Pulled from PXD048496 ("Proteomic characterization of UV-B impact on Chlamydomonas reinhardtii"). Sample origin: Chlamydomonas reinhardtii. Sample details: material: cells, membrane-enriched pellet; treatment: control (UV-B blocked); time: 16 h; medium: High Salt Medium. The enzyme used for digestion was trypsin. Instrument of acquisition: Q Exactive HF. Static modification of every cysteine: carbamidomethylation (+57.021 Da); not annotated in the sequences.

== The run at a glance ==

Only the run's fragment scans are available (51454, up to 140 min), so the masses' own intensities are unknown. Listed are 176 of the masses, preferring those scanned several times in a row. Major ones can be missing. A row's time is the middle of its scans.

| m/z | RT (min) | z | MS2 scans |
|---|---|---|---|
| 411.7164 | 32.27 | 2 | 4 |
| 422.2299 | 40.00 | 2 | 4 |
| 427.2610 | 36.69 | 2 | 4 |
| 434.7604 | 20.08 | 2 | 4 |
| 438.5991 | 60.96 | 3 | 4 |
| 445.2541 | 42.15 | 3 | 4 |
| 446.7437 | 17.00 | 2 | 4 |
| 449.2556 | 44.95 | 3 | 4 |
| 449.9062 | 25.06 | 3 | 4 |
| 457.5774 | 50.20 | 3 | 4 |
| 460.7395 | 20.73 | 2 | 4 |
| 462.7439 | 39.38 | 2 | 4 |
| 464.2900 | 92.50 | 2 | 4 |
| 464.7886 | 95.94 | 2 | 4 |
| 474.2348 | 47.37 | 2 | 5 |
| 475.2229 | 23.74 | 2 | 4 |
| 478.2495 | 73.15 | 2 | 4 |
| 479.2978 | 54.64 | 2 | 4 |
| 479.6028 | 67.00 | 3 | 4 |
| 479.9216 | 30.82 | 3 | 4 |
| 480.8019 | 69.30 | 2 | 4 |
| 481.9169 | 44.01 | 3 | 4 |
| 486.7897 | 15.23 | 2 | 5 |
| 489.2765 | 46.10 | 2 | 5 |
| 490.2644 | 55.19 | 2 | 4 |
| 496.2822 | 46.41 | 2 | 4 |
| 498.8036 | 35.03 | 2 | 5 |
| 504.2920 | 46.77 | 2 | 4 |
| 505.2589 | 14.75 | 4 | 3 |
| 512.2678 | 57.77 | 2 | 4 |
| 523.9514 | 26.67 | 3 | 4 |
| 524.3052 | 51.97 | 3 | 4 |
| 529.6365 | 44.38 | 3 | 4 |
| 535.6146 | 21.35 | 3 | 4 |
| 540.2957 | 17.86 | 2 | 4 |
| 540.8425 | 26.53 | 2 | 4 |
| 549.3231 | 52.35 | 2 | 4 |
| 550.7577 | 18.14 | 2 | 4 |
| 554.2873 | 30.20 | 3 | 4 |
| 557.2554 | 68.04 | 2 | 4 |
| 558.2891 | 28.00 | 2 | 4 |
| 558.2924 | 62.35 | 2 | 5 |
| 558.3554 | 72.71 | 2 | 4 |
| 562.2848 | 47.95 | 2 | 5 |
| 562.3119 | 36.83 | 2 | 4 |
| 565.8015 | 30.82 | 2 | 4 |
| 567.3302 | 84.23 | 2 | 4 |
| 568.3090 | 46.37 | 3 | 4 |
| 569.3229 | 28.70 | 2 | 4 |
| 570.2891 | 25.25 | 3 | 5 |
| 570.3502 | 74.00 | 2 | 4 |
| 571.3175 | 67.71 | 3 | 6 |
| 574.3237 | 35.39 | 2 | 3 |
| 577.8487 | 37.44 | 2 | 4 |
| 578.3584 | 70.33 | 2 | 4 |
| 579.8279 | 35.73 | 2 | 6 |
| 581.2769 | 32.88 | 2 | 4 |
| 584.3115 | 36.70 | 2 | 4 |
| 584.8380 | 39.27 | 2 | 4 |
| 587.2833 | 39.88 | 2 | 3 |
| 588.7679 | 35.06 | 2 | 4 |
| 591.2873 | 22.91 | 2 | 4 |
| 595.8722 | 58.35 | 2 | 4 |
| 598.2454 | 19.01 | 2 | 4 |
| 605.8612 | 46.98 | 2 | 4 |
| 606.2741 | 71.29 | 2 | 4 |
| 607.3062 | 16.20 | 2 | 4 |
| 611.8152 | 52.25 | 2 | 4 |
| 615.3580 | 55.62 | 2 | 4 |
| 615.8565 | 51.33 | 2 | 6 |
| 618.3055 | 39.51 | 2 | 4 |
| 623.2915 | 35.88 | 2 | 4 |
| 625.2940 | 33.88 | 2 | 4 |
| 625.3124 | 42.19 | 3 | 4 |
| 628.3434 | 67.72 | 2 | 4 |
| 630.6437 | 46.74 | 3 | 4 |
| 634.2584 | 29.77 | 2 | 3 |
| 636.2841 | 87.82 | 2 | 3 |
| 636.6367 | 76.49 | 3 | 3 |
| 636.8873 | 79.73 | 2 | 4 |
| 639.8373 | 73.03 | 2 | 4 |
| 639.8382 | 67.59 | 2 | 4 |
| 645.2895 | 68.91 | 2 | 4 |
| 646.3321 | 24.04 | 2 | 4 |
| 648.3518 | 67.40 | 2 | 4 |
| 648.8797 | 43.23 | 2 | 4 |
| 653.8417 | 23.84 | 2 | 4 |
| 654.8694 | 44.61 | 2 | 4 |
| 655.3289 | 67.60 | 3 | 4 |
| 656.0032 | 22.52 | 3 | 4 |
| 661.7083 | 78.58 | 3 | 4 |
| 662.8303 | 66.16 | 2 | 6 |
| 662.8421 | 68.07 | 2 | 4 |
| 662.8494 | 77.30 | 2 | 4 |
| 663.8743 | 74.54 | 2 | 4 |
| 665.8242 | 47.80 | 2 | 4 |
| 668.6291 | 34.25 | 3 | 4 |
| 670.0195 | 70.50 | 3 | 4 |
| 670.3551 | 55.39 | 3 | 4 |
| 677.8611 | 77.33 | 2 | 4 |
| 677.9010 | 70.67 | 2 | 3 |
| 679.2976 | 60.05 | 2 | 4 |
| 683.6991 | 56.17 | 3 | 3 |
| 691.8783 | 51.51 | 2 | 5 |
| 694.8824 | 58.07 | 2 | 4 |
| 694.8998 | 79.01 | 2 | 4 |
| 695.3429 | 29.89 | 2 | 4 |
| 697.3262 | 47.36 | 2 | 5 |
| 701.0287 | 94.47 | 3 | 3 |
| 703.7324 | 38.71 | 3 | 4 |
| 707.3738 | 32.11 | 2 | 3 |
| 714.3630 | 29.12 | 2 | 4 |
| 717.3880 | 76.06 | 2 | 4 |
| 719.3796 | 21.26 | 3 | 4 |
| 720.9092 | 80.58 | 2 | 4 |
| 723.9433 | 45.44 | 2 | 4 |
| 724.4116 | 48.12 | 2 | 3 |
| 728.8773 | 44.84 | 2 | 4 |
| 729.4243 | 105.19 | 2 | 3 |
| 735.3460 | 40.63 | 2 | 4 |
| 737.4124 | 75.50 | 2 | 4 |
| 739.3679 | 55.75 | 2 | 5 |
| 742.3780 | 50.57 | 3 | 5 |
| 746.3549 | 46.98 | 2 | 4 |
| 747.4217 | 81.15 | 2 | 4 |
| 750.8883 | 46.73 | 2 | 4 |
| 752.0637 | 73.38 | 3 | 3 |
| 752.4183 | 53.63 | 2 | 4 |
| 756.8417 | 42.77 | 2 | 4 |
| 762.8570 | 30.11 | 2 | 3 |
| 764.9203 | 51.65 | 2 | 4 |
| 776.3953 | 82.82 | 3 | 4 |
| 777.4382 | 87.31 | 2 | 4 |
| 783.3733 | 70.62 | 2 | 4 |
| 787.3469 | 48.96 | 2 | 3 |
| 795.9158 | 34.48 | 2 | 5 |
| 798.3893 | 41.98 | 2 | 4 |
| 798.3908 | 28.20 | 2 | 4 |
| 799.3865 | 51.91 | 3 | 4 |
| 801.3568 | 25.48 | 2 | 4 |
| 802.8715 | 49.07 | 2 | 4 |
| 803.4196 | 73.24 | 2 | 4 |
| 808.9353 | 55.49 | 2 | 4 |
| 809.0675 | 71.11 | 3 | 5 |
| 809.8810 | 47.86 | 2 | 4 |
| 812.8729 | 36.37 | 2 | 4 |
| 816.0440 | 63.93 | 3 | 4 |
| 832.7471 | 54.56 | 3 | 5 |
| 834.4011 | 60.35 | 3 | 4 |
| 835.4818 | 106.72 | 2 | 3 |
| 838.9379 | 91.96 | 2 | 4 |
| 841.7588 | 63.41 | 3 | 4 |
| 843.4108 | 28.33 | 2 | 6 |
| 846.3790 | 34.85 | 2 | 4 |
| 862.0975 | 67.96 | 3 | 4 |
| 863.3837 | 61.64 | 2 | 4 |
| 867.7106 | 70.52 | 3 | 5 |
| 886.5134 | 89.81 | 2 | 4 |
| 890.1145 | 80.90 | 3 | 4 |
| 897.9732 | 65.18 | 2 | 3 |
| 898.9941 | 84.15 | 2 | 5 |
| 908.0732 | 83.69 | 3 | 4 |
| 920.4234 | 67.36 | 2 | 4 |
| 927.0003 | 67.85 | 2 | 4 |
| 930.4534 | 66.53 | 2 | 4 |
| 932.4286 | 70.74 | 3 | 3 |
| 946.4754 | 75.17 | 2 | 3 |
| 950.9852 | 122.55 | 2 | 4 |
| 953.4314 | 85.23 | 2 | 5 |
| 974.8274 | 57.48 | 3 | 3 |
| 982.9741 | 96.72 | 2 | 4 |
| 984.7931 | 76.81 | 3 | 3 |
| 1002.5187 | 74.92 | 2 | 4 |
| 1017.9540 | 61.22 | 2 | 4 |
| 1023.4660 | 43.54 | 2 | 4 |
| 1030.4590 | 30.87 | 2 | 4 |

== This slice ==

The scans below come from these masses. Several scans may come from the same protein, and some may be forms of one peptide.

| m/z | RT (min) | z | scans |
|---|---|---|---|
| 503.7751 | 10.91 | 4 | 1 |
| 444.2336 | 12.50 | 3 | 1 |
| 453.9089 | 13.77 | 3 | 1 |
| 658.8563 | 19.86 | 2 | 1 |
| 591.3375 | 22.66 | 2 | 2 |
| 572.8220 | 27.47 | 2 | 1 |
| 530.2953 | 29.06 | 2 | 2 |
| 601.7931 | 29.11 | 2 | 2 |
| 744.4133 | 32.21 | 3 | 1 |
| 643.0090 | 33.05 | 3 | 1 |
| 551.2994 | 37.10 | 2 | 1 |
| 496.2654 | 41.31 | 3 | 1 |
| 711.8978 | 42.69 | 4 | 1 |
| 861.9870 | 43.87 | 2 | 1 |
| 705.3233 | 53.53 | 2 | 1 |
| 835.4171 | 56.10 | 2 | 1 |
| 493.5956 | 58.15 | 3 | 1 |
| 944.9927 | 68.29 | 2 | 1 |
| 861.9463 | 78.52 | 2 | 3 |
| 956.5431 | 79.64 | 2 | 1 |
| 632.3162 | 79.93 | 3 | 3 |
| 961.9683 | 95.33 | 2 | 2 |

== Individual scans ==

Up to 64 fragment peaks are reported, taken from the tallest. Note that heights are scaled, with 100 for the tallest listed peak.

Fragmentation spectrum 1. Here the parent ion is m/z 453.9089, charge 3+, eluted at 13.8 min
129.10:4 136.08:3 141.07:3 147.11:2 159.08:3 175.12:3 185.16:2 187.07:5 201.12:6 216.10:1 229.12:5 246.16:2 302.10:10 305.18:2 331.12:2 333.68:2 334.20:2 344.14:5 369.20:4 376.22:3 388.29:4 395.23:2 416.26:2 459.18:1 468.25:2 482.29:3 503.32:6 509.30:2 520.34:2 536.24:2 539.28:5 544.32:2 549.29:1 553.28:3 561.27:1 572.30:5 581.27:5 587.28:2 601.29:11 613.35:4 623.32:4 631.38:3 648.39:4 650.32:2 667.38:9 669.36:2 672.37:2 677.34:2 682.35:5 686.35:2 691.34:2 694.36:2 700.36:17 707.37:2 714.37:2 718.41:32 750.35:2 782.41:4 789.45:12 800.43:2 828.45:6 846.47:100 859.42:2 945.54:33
Rank 1: ADDLVGASQDKLK (99%)
What each peak is: y1-H2O+ at 129.10, y1+ at 147.11, a2+ at 159.08, b2+ at 187.07, DL-CO internal at 201.12, SQ internal at 216.10, DL internal at 229.12, b3+ at 302.10, SQD internal at 331.12, DDL internal at 344.14, y3+ at 388.29, y7++ at 395.23, y4+ at 503.32, y5+ at 631.38, y6+ at 718.41, y7+ at 789.45, y8-H2O+ at 828.45, y8+ at 846.47, y9+ at 945.54

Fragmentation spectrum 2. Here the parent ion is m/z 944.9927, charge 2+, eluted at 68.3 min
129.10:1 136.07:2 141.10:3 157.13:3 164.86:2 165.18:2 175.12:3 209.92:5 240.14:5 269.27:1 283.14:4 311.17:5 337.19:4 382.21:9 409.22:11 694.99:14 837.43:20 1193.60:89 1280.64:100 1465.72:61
Rank 1: ALPAAGGASGVAESLVEYAR (90%)
What each peak is: Y immonium at 136.07, a2+ at 157.13, y1+ at 175.12, PAA internal at 240.14, y12+ at 1280.64, y15+ at 1465.72

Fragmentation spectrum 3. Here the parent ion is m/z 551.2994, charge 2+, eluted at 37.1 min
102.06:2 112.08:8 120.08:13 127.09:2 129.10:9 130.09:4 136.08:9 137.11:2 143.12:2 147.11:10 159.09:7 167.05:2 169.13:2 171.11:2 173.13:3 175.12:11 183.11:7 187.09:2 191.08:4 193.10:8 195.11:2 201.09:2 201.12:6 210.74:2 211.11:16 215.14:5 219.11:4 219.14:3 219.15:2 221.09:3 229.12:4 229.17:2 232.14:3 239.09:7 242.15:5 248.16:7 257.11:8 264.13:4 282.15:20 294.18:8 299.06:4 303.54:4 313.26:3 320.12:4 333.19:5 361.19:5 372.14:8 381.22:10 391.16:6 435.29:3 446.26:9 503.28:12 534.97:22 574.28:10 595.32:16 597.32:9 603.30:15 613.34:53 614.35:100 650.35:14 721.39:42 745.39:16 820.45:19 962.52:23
Rank 1: (ac)-PAAVAFGDIAK (99%)
What each peak is: a1+ at 112.08, F immonium at 120.08, y1-H2O+ at 129.10, y1-NH3+ at 130.09, y1+ at 147.11, a2+ at 183.11, b2-H2O+ at 193.10, y2-NH3+ at 201.12, b2+ at 211.11, AAV internal at 242.15, b3-H2O+ at 264.13, b3+ at 282.15, FGD internal at 320.12, b4+ at 381.22, AFGD internal at 391.16, y4+ at 446.26, y5+ at 503.28, y6+ at 650.35, y7+ at 721.39, y8+ at 820.45, y10+ at 962.52

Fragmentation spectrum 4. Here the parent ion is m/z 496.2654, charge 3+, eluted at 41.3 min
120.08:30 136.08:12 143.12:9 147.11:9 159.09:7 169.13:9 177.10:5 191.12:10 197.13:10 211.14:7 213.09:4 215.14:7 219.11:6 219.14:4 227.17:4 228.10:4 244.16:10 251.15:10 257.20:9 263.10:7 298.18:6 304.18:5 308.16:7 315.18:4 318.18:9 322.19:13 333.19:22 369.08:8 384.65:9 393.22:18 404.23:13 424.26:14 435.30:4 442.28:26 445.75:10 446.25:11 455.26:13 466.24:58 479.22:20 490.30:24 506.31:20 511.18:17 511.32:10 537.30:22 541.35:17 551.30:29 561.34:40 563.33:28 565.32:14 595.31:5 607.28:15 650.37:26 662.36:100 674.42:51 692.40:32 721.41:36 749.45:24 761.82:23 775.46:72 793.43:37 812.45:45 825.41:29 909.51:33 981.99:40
Rank 1: HLAAIGFDPVYGAR (99%)
What each peak is: F immonium at 120.08, Y immonium at 136.08, b2+ at 251.15, b3-H2O+ at 304.18, IGF internal at 318.18, b3+ at 322.19, b4+ at 393.22, y4+ at 466.24, b5+ at 506.31, b6+ at 563.33, y5+ at 565.32, y6+ at 662.36, b7-H2O+ at 692.40, b8+ at 825.41

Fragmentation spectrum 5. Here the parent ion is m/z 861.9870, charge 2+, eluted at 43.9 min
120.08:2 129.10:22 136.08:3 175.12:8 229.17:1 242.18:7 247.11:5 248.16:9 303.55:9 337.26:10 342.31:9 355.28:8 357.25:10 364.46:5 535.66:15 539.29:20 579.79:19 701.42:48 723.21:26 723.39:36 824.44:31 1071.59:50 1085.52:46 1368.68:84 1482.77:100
Rank 1: LKLESSGALTALYQTK (90%)
What each peak is: y1-H2O+ at 129.10, Y immonium at 136.08, b2+ at 242.18, y2+ at 248.16, b3-H2O+ at 337.26, b3+ at 355.28, y4+ at 539.29, y6+ at 723.39, y7+ at 824.44, b11+ at 1071.59, y13+ at 1368.68

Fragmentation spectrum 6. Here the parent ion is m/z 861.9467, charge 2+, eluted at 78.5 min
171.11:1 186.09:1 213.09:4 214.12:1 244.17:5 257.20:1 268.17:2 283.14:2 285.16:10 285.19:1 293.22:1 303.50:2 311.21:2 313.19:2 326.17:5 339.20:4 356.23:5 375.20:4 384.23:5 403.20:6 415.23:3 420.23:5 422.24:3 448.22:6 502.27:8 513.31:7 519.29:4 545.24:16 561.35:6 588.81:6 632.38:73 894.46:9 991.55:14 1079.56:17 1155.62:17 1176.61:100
Rank 1: AGGVVYPGGAFDPLGFAK (90%)
What each peak is: LG internal at 171.11, b3+ at 186.09, DP internal at 213.09, GGV internal at 214.12, PLG internal at 268.17, PGGA internal at 283.14, b4+ at 285.16, GGVV internal at 313.19, DPL internal at 326.17, a5+ at 356.23, b5+ at 384.23, PLGF internal at 415.23, y4+ at 422.24, PGGAFD internal at 545.24, y12++ at 588.81, y6+ at 632.38, y11+ at 1079.56, y12+ at 1176.61

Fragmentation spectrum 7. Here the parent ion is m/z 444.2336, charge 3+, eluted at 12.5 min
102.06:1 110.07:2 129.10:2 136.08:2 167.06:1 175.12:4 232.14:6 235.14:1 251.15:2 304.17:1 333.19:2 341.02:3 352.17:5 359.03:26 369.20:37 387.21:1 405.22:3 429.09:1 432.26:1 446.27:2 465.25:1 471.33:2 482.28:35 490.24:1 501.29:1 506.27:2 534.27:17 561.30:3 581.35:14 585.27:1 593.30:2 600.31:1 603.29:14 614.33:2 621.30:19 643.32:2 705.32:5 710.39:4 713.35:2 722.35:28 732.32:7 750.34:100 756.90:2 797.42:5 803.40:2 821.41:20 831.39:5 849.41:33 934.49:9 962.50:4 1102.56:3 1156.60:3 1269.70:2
Rank 1: RFTESEVIHGR (99%)
What each peak is: E immonium at 102.06, H immonium at 110.07, y1+ at 175.12, y2+ at 232.14, IH internal at 251.15, y3-NH3+ at 352.17, y3+ at 369.20, b3-H2O+ at 387.21, b3+ at 405.22, y4-NH3+ at 465.25, y4+ at 482.28, a4+ at 506.27, b4+ at 534.27, y5+ at 581.35, a5+ at 593.30, b5-H2O+ at 603.29, b5+ at 621.30, y6+ at 710.39, a6+ at 722.35, b6-H2O+ at 732.32, b6+ at 750.34, y7+ at 797.42, a7+ at 821.41, b7-H2O+ at 831.39, b7+ at 849.41, a8+ at 934.49, b8+ at 962.50

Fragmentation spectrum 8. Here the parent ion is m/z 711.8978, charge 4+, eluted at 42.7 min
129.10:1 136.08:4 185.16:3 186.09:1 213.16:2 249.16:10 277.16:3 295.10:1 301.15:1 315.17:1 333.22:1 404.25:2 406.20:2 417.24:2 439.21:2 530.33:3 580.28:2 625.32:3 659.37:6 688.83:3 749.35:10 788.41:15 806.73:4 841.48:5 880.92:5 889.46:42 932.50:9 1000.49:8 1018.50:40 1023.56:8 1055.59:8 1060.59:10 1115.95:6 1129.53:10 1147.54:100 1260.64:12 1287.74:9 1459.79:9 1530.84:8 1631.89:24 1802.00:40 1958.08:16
Rank 1: LVINSTTASGVGITATAVQKGDKLDASVK (90%)
What each peak is: y1-H2O+ at 129.10, a2+ at 185.16, b2+ at 213.16, KGD internal at 301.15, INS internal at 315.17, y3+ at 333.22, y4+ at 404.25, y9+ at 932.50, y10+ at 1060.59, y12+ at 1287.74, y14+ at 1459.79, y15+ at 1530.84, y16+ at 1631.89, y18+ at 1802.00, y20+ at 1958.08
Probable co-eluting peptide: YLEETEELLER (2+), giving b2+ at 277.16, b3+ at 406.20, y3+ at 417.24, y4+ at 530.33, y5+ at 659.37, y6+ at 788.41, y7+ at 889.46, y8+ at 1018.50, y9+ at 1147.54

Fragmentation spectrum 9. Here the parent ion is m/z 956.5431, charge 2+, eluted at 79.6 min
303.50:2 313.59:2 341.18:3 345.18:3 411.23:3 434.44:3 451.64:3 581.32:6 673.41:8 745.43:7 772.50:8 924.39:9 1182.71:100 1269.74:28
Rank 1: STVGLNASPVVDVALATAVK (90%)
What each peak is: b4+ at 345.18, y7+ at 673.41, y8+ at 772.50, y12+ at 1182.71, y13+ at 1269.74

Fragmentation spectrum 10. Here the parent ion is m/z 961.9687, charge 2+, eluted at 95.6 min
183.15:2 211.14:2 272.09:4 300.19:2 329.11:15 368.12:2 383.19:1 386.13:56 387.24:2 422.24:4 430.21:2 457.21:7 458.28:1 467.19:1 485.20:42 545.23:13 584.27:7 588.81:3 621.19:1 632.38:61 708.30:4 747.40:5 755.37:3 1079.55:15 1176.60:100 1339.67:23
Against scan 6, this peptide measures about 200.04 Da heavier. The peaks in common include scan 6's y4+, y6+, y11+, y12+ and y12++. Moved by the same mass: scan 6's b3+ to 386.13 (b5+ here), b4+ to 485.20 (b6+ here), b5+ to 584.27 (b7+ here).
Rank 1: (fo)-GDAGGVVYPGGAFDPLGFAK (90%)
What each peak is: PL-CO internal at 183.15, PL internal at 211.14, b3+ at 272.09, b4+ at 329.11, b5-H2O+ at 368.12, DPLG internal at 383.19, b5+ at 386.13, y4+ at 422.24, PGGAF internal at 430.21, a6+ at 457.21, b6-H2O+ at 467.19, b6+ at 485.20, PGGAFD internal at 545.23, b7+ at 584.27, y12++ at 588.81, y6+ at 632.38, y7+ at 747.40, y11+ at 1079.55, y12+ at 1176.60, y13+ at 1339.67

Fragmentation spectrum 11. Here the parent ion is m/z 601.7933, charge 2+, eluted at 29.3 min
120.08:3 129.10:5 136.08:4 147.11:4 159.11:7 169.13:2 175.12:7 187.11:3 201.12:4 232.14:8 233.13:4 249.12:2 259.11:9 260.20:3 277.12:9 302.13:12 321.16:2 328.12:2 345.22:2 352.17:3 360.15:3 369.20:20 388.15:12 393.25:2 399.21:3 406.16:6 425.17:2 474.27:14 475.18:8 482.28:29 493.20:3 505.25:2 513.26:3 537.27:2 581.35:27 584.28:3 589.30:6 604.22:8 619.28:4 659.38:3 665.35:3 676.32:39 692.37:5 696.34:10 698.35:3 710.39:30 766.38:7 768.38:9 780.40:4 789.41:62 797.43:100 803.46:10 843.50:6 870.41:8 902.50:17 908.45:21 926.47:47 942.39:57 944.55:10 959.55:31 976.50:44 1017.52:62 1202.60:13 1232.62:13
Relative to scan 7, this peptide measures about 128.11 Da lighter. Shared peaks include that scan's y1+, y2+, y3+, y4+, y5+, y6+ and y7+. Shifted by that mass: that scan's b3+ to 277.12 (b2+ here), b4+ to 406.16 (b3+ here).
Rank 1: (fo)-FTESEVIHGR (85%)
What each peak is: F immonium at 120.08, y1+ at 175.12, y2+ at 232.14, a2+ at 249.12, b2-H2O+ at 259.11, b2+ at 277.12, y3-NH3+ at 352.17, y3+ at 369.20, b3-H2O+ at 388.15, y7++ at 399.21, b3+ at 406.16, b4-H2O+ at 475.18, y4+ at 482.28, y9-H2O++ at 505.25, y5+ at 581.35, b5-H2O+ at 604.22, y6+ at 710.39, y7-NH3+ at 780.40, y7+ at 797.43, y8-H2O+ at 908.45, y8+ at 926.47

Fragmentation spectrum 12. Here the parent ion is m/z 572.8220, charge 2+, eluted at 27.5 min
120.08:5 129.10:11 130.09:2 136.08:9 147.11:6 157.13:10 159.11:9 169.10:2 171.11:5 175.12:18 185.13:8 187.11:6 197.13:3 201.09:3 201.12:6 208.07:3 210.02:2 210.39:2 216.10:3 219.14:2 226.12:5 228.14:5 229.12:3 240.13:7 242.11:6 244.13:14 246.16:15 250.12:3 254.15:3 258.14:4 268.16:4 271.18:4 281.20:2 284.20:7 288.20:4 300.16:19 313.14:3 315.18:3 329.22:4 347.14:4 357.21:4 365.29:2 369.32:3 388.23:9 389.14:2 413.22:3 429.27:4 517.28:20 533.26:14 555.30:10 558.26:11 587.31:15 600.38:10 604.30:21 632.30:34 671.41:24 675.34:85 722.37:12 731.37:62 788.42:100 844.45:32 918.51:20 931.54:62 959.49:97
Rank 1: SVGLLAATADAR (99%)
What each peak is: a2+ at 159.11, b2-H2O+ at 169.10, y1+ at 175.12, b2+ at 187.11, b3-H2O+ at 226.12, b3+ at 244.13, y2+ at 246.16, GLL internal at 284.20, a4+ at 329.22, b4+ at 357.21, y5+ at 533.26, y6+ at 604.30, y7+ at 675.34, y8+ at 788.42

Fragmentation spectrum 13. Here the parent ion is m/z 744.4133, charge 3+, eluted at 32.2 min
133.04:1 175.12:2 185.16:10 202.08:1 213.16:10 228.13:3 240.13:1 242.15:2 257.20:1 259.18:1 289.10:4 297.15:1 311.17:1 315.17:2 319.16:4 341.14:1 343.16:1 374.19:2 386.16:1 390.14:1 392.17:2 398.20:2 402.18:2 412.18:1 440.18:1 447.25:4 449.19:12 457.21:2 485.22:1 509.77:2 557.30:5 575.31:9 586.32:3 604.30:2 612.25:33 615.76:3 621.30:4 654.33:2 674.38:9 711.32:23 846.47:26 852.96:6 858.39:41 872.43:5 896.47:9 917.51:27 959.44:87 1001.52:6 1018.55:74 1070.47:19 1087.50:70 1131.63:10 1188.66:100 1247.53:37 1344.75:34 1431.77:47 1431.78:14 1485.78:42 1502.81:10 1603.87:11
Relative to scan 8, the neutral mass is about 613.34 Da lighter. Shared peaks include scan 8's b2+. Shifted by that mass: that scan's y9+ to 319.16 (y3+ here), y10+ to 447.25 (y4+ here), y14+ to 846.47 (y8+ here), y15+ to 917.51 (y9+ here), y16+ to 1018.55 (y10+ here).
Rank 1: LVINSTTASGVGITATAVQKGDK (99%)
What each peak is: a2+ at 185.16, NS internal at 202.08, b2+ at 213.16, IN internal at 228.13, INS-H2O internal at 297.15, INS internal at 315.17, y3+ at 319.16, y4+ at 447.25, y10++ at 509.77, y5-H2O+ at 557.30, y5+ at 575.31, y12-NH3++ at 586.32, y6+ at 674.38, y8+ at 846.47, y18++ at 852.96, y19++ at 896.47, y9+ at 917.51, y10-NH3+ at 1001.52, y10+ at 1018.55, y11+ at 1131.63, y12+ at 1188.66, y14+ at 1344.75, y15+ at 1431.78, y16-NH3+ at 1485.78, y16+ at 1502.81, y17+ at 1603.87

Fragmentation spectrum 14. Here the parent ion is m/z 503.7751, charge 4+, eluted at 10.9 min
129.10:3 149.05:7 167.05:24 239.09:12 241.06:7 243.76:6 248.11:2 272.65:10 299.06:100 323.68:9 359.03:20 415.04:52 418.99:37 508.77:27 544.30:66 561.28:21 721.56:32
Rank 1: GAAAAAARPHAAAPAAAAPAATGK (60%)
What each peak is: y1-H2O+ at 129.10, y6++ at 272.65, b12++ at 508.77, y6+ at 544.30

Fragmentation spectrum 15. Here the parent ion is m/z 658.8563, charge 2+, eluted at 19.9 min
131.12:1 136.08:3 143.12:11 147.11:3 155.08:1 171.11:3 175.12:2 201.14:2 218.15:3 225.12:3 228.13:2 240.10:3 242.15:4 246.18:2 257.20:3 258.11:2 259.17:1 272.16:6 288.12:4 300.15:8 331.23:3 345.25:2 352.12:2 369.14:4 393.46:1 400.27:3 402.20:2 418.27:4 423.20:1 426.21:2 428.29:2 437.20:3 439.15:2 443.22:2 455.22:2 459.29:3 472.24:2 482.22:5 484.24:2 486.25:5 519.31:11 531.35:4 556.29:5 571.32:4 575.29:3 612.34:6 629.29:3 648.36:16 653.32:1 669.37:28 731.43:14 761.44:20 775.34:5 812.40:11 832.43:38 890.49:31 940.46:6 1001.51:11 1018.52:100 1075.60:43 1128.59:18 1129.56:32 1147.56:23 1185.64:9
Rank 1: AVQQELETSIAK (99%)
What each peak is: a2+ at 143.12, y1+ at 147.11, b2+ at 171.11, y2+ at 218.15, SIA internal at 272.16, y3+ at 331.23, y4+ at 418.27, y5+ at 519.31, y6+ at 648.36, y7+ at 761.44, y8+ at 890.49, y9-NH3+ at 1001.51, y10-H2O+ at 1128.59, y10-NH3+ at 1129.56

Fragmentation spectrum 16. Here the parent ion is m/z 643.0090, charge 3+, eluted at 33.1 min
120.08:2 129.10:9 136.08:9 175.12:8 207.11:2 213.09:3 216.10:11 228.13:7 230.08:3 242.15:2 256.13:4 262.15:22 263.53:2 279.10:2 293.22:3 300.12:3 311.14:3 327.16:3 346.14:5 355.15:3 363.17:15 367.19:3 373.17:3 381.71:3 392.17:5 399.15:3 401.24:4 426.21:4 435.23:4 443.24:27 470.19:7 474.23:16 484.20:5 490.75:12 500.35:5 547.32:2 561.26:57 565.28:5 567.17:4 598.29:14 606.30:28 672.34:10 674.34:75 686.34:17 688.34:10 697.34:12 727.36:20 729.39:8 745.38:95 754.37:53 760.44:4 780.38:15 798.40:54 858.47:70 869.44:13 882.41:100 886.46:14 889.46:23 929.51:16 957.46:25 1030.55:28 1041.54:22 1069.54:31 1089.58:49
Rank 1: TVKPDGEAVTALALSPDSR (99%)
What each peak is: y1+ at 175.12, PD internal at 213.09, y2+ at 262.15, PDGE internal at 399.15, PDGEA internal at 470.19, y4+ at 474.23, b10-H2O++ at 490.75, y5+ at 561.26, y6+ at 674.34, b7+ at 727.36, y7+ at 745.38, b8-H2O+ at 780.38, b8+ at 798.40, y8+ at 858.47, y9+ at 929.51, y10+ at 1030.55, b11+ at 1069.54

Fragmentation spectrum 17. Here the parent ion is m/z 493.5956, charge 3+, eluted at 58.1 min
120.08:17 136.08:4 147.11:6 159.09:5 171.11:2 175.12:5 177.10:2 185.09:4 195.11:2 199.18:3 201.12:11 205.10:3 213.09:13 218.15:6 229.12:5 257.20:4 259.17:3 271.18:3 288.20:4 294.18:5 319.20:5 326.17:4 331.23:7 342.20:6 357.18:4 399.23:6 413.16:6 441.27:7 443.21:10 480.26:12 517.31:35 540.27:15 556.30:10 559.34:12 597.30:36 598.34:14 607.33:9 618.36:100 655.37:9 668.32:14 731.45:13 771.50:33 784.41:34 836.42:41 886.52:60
Rank 1: DILLGAEVAYDTAK (99%)
What each peak is: Y immonium at 136.08, y1+ at 147.11, a2+ at 201.12, y2+ at 218.15, b2+ at 229.12, y3+ at 319.20, b3+ at 342.20, y6+ at 668.32

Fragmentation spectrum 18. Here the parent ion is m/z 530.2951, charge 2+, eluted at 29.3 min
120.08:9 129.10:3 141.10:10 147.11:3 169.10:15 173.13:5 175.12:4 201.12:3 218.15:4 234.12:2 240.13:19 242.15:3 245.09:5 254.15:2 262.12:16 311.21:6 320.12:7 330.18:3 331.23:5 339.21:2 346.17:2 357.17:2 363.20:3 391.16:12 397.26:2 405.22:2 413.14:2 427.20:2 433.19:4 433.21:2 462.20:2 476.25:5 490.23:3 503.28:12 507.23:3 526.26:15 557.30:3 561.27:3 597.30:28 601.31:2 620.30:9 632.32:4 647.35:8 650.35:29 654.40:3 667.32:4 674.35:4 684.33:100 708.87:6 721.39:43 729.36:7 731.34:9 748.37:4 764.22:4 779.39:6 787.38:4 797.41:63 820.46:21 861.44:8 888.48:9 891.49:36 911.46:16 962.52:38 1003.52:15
Against scan 3, this peptide measures about 42.01 Da lighter. The peaks in common include scan 3's y1+, y5+, y6+, y7+, y8+ and y10+. Moved by the same mass: scan 3's b2+ to 169.10, b3+ to 240.13.
Rank 1: PAAVAFGDIAK (99%)
What each peak is: F immonium at 120.08, y1-H2O+ at 129.10, a2+ at 141.10, y1+ at 147.11, b2+ at 169.10, y2-NH3+ at 201.12, y2+ at 218.15, b3+ at 240.13, AAV internal at 242.15, FGD internal at 320.12, y3+ at 331.23, GDIA internal at 357.17, AFGD internal at 391.16, FGDI internal at 433.21, y5+ at 503.28, b6+ at 557.30, y6+ at 650.35, y7+ at 721.39, b8+ at 729.36, y8+ at 820.46, y9+ at 891.49, y10+ at 962.52
Probable co-eluting peptide: FNISAYTSR (2+), giving y1+ at 175.12, b2+ at 262.12, y3+ at 363.20, y4+ at 526.26, y5+ at 597.30, y6+ at 684.33, y7+ at 797.41, y8+ at 911.46

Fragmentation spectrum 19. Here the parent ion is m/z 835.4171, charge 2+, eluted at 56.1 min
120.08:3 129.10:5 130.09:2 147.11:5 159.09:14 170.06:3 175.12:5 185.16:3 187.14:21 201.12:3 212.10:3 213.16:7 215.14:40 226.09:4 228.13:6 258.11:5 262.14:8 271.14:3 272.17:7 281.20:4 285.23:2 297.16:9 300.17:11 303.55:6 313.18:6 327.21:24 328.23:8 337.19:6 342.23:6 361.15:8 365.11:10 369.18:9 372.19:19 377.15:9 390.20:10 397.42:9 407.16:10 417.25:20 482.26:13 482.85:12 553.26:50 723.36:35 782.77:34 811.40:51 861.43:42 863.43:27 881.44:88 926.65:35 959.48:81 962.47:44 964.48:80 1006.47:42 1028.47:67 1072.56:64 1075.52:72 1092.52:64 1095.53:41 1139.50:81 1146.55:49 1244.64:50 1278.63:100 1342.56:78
Rank 1: TLIWQM(ox)ASGLYQDK (99%)
What each peak is: y1-H2O+ at 129.10, y1-NH3+ at 130.09, y1+ at 147.11, W immonium at 159.09, a2+ at 187.14, b2+ at 215.14, y2+ at 262.14, b3+ at 328.23, y3-H2O+ at 372.19, y3+ at 390.20, YQD internal at 407.16, y4+ at 553.26, y6+ at 723.36, y8-H2O+ at 863.43, y8+ at 881.44, y9-CH4SO+ at 964.48, y9+ at 1028.47, y10-NH3+ at 1139.50

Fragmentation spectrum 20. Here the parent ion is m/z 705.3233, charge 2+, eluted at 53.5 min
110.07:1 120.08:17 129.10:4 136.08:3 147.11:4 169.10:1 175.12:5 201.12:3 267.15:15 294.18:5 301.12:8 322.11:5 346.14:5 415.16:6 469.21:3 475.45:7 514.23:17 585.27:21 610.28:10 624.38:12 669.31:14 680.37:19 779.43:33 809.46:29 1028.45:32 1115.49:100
Rank 1: FFSSENLAGM(diox)FK (85%)
What each peak is: F immonium at 120.08, y1-H2O+ at 129.10, y1+ at 147.11, a2+ at 267.15, y2+ at 294.18, b4+ at 469.21, y4+ at 514.23, y5+ at 585.27, y9+ at 1028.45, y10+ at 1115.49

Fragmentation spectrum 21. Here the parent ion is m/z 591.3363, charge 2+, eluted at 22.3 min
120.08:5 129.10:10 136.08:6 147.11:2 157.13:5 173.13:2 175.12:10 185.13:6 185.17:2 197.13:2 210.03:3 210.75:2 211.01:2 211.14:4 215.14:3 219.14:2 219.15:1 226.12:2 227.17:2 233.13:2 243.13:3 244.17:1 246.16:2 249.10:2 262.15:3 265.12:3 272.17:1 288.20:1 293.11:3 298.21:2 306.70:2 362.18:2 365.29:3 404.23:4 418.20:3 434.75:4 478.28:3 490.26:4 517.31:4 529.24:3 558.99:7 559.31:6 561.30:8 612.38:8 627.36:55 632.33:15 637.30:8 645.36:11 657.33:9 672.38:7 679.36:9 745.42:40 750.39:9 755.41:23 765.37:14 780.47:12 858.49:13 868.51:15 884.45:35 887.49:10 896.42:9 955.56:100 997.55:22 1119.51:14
Rank 1: ALLEQPNGLAR (99%)
What each peak is: a2+ at 157.13, y1+ at 175.12, b2+ at 185.13, y2+ at 246.16, b3+ at 298.21, y9-H2O++ at 490.26, y6+ at 627.36, y7+ at 755.41, y8+ at 884.45, y9+ at 997.55
Probable co-eluting peptide: YEELQITAGR (2+), giving b2+ at 293.11, y4+ at 404.23, y5+ at 517.31, y6+ at 645.36, y8+ at 887.49

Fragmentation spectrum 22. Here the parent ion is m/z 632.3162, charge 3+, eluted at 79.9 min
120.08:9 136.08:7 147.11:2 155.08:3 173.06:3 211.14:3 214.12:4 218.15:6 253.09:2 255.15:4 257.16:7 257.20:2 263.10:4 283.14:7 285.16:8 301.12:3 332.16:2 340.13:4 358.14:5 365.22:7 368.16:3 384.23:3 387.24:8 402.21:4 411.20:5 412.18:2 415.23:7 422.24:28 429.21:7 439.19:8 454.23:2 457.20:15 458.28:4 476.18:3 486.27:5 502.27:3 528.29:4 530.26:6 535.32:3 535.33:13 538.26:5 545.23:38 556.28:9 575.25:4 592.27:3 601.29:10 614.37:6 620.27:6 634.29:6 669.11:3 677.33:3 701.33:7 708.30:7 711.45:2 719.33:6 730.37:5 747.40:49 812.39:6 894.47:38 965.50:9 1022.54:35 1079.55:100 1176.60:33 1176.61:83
Against scan 10, the neutral mass is about 28.00 Da lighter. The peaks in common include scan 10's y4+, y7+, y11+ and y12+. Moved by the same mass: scan 10's b4+ to 301.12, b5+ to 358.14, b6+ to 457.20, b7+ to 556.28.
Rank 1: GDAGGVVYPGGAFDPLGFAK (99%)
What each peak is: F immonium at 120.08, Y immonium at 136.08, y1+ at 147.11, PG internal at 155.08, b2+ at 173.06, PL internal at 211.14, GGV internal at 214.12, y2+ at 218.15, FD internal at 263.10, PGGA internal at 283.14, AGGV internal at 285.16, b4+ at 301.12, b5-H2O+ at 340.13, b5+ at 358.14, y3+ at 365.22, PLGF internal at 415.23, y4+ at 422.24, a6+ at 429.21, b6-H2O+ at 439.19, b6+ at 457.20, PLGFA internal at 486.27, y5+ at 535.33, b7-H2O+ at 538.26, PGGAFD internal at 545.23, b7+ at 556.28, b8-H2O+ at 701.33, b8+ at 719.33, y7-NH3+ at 730.37, y7+ at 747.40, y8+ at 894.47, y9+ at 965.50, y10+ at 1022.54, y11+ at 1079.55, y12+ at 1176.61

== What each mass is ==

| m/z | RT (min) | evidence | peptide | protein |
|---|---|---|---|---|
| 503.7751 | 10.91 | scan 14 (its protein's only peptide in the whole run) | GAAAAAARPHAAAPAAAAPAATGK (uncertain) | RNA helicase (A0A2K3D464), if the peptide is right (rests on one peptide) |
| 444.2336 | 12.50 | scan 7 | RFTESEVIHGR | Lhca1 |
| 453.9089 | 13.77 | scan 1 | ADDLVGASQDKLK | TRXH |
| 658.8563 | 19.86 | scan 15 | AVQQELETSIAK | Clp R domain-containing protein (A0A2K3E193) |
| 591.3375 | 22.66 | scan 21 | ALLEQPNGLAR | Clp R domain-containing protein (A0A2K3E193) |
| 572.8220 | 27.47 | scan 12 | SVGLLAATADAR | U3 small nucleolar RNA-associated protein 13 C-terminal domain-containing protein (A0A2K3DKU8) |
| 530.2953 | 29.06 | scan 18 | PAAVAFGDIAK | Uncharacterized protein (A8HPF4) |
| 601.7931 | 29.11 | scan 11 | (fo)-FTESEVIHGR | Lhca1 |
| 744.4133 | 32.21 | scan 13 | LVINSTTASGVGITATAVQKGDK | Uncharacterized protein (A8HPF4) |
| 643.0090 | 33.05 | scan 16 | TVKPDGEAVTALALSPDSR | U3 small nucleolar RNA-associated protein 13 C-terminal domain-containing protein (A0A2K3DKU8) |
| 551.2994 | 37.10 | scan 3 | (ac)-PAAVAFGDIAK | Uncharacterized protein (A8HPF4) |
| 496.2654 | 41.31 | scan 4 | HLAAIGFDPVYGAR | Clp R domain-containing protein (A0A2K3E193) |
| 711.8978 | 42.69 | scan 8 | LVINSTTASGVGITATAVQKGDKLDASVK | Uncharacterized protein (A8HPF4) |
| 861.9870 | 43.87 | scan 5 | LKLESSGALTALYQTK | Uncharacterized protein (A8HPF4) |
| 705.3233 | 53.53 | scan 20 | FFSSENLAGM(diox)FK | Uncharacterized protein (A8J2X8) |
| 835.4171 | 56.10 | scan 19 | TLIWQM(ox)ASGLYQDK | Uncharacterized protein (A8J2X8) |
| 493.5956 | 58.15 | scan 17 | DILLGAEVAYDTAK | Uncharacterized protein (A8HPF4) |
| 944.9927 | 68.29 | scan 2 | ALPAAGGASGVAESLVEYAR | UspA domain-containing protein (A0A2K3DLP2) |
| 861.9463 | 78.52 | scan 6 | AGGVVYPGGAFDPLGFAK | Lhca1 |
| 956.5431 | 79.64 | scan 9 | STVGLNASPVVDVALATAVK | Uncharacterized protein (A8HPF4) |
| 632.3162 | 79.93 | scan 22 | GDAGGVVYPGGAFDPLGFAK | Lhca1 |
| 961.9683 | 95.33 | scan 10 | (fo)-GDAGGVVYPGGAFDPLGFAK | Lhca1 |

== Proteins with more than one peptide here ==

- Scans 3, 5, 8, 9, 13, 17 and 18: 6 peptides of Uncharacterized protein (CHLRE_01g013700v5, A8HPF4). These scans cover residues 2-12, 33-61, 126-159 and 234-249 of its 280 residues.
- Scans 4, 15 and 21: 3 peptides of Clp R domain-containing protein (CHLRE_02g090850v5, A0A2K3E193). These scans cover residues 135-145, 915-928 and 933-944 of its 1012 residues.
- Scans 6, 7, 10, 11 and 22: 4 peptides of Chlorophyll a-b binding protein, chloroplastic (Lhca1, Q05093). These scans cover residues 73-83 and 146-165 of its 228 residues.
- Scans 12 and 16: 2 peptides of U3 small nucleolar RNA-associated protein 13 C-terminal domain-containing protein (CHLRE_07g344050v5, A0A2K3DKU8). These scans cover residues 59-77 and 365-376 of its 1453 residues.
- Scans 19 and 20: 2 peptides of Uncharacterized protein (CHLRE_03g146167v5, A8J2X8). These scans cover residues 133-146 and 209-220 of its 223 residues.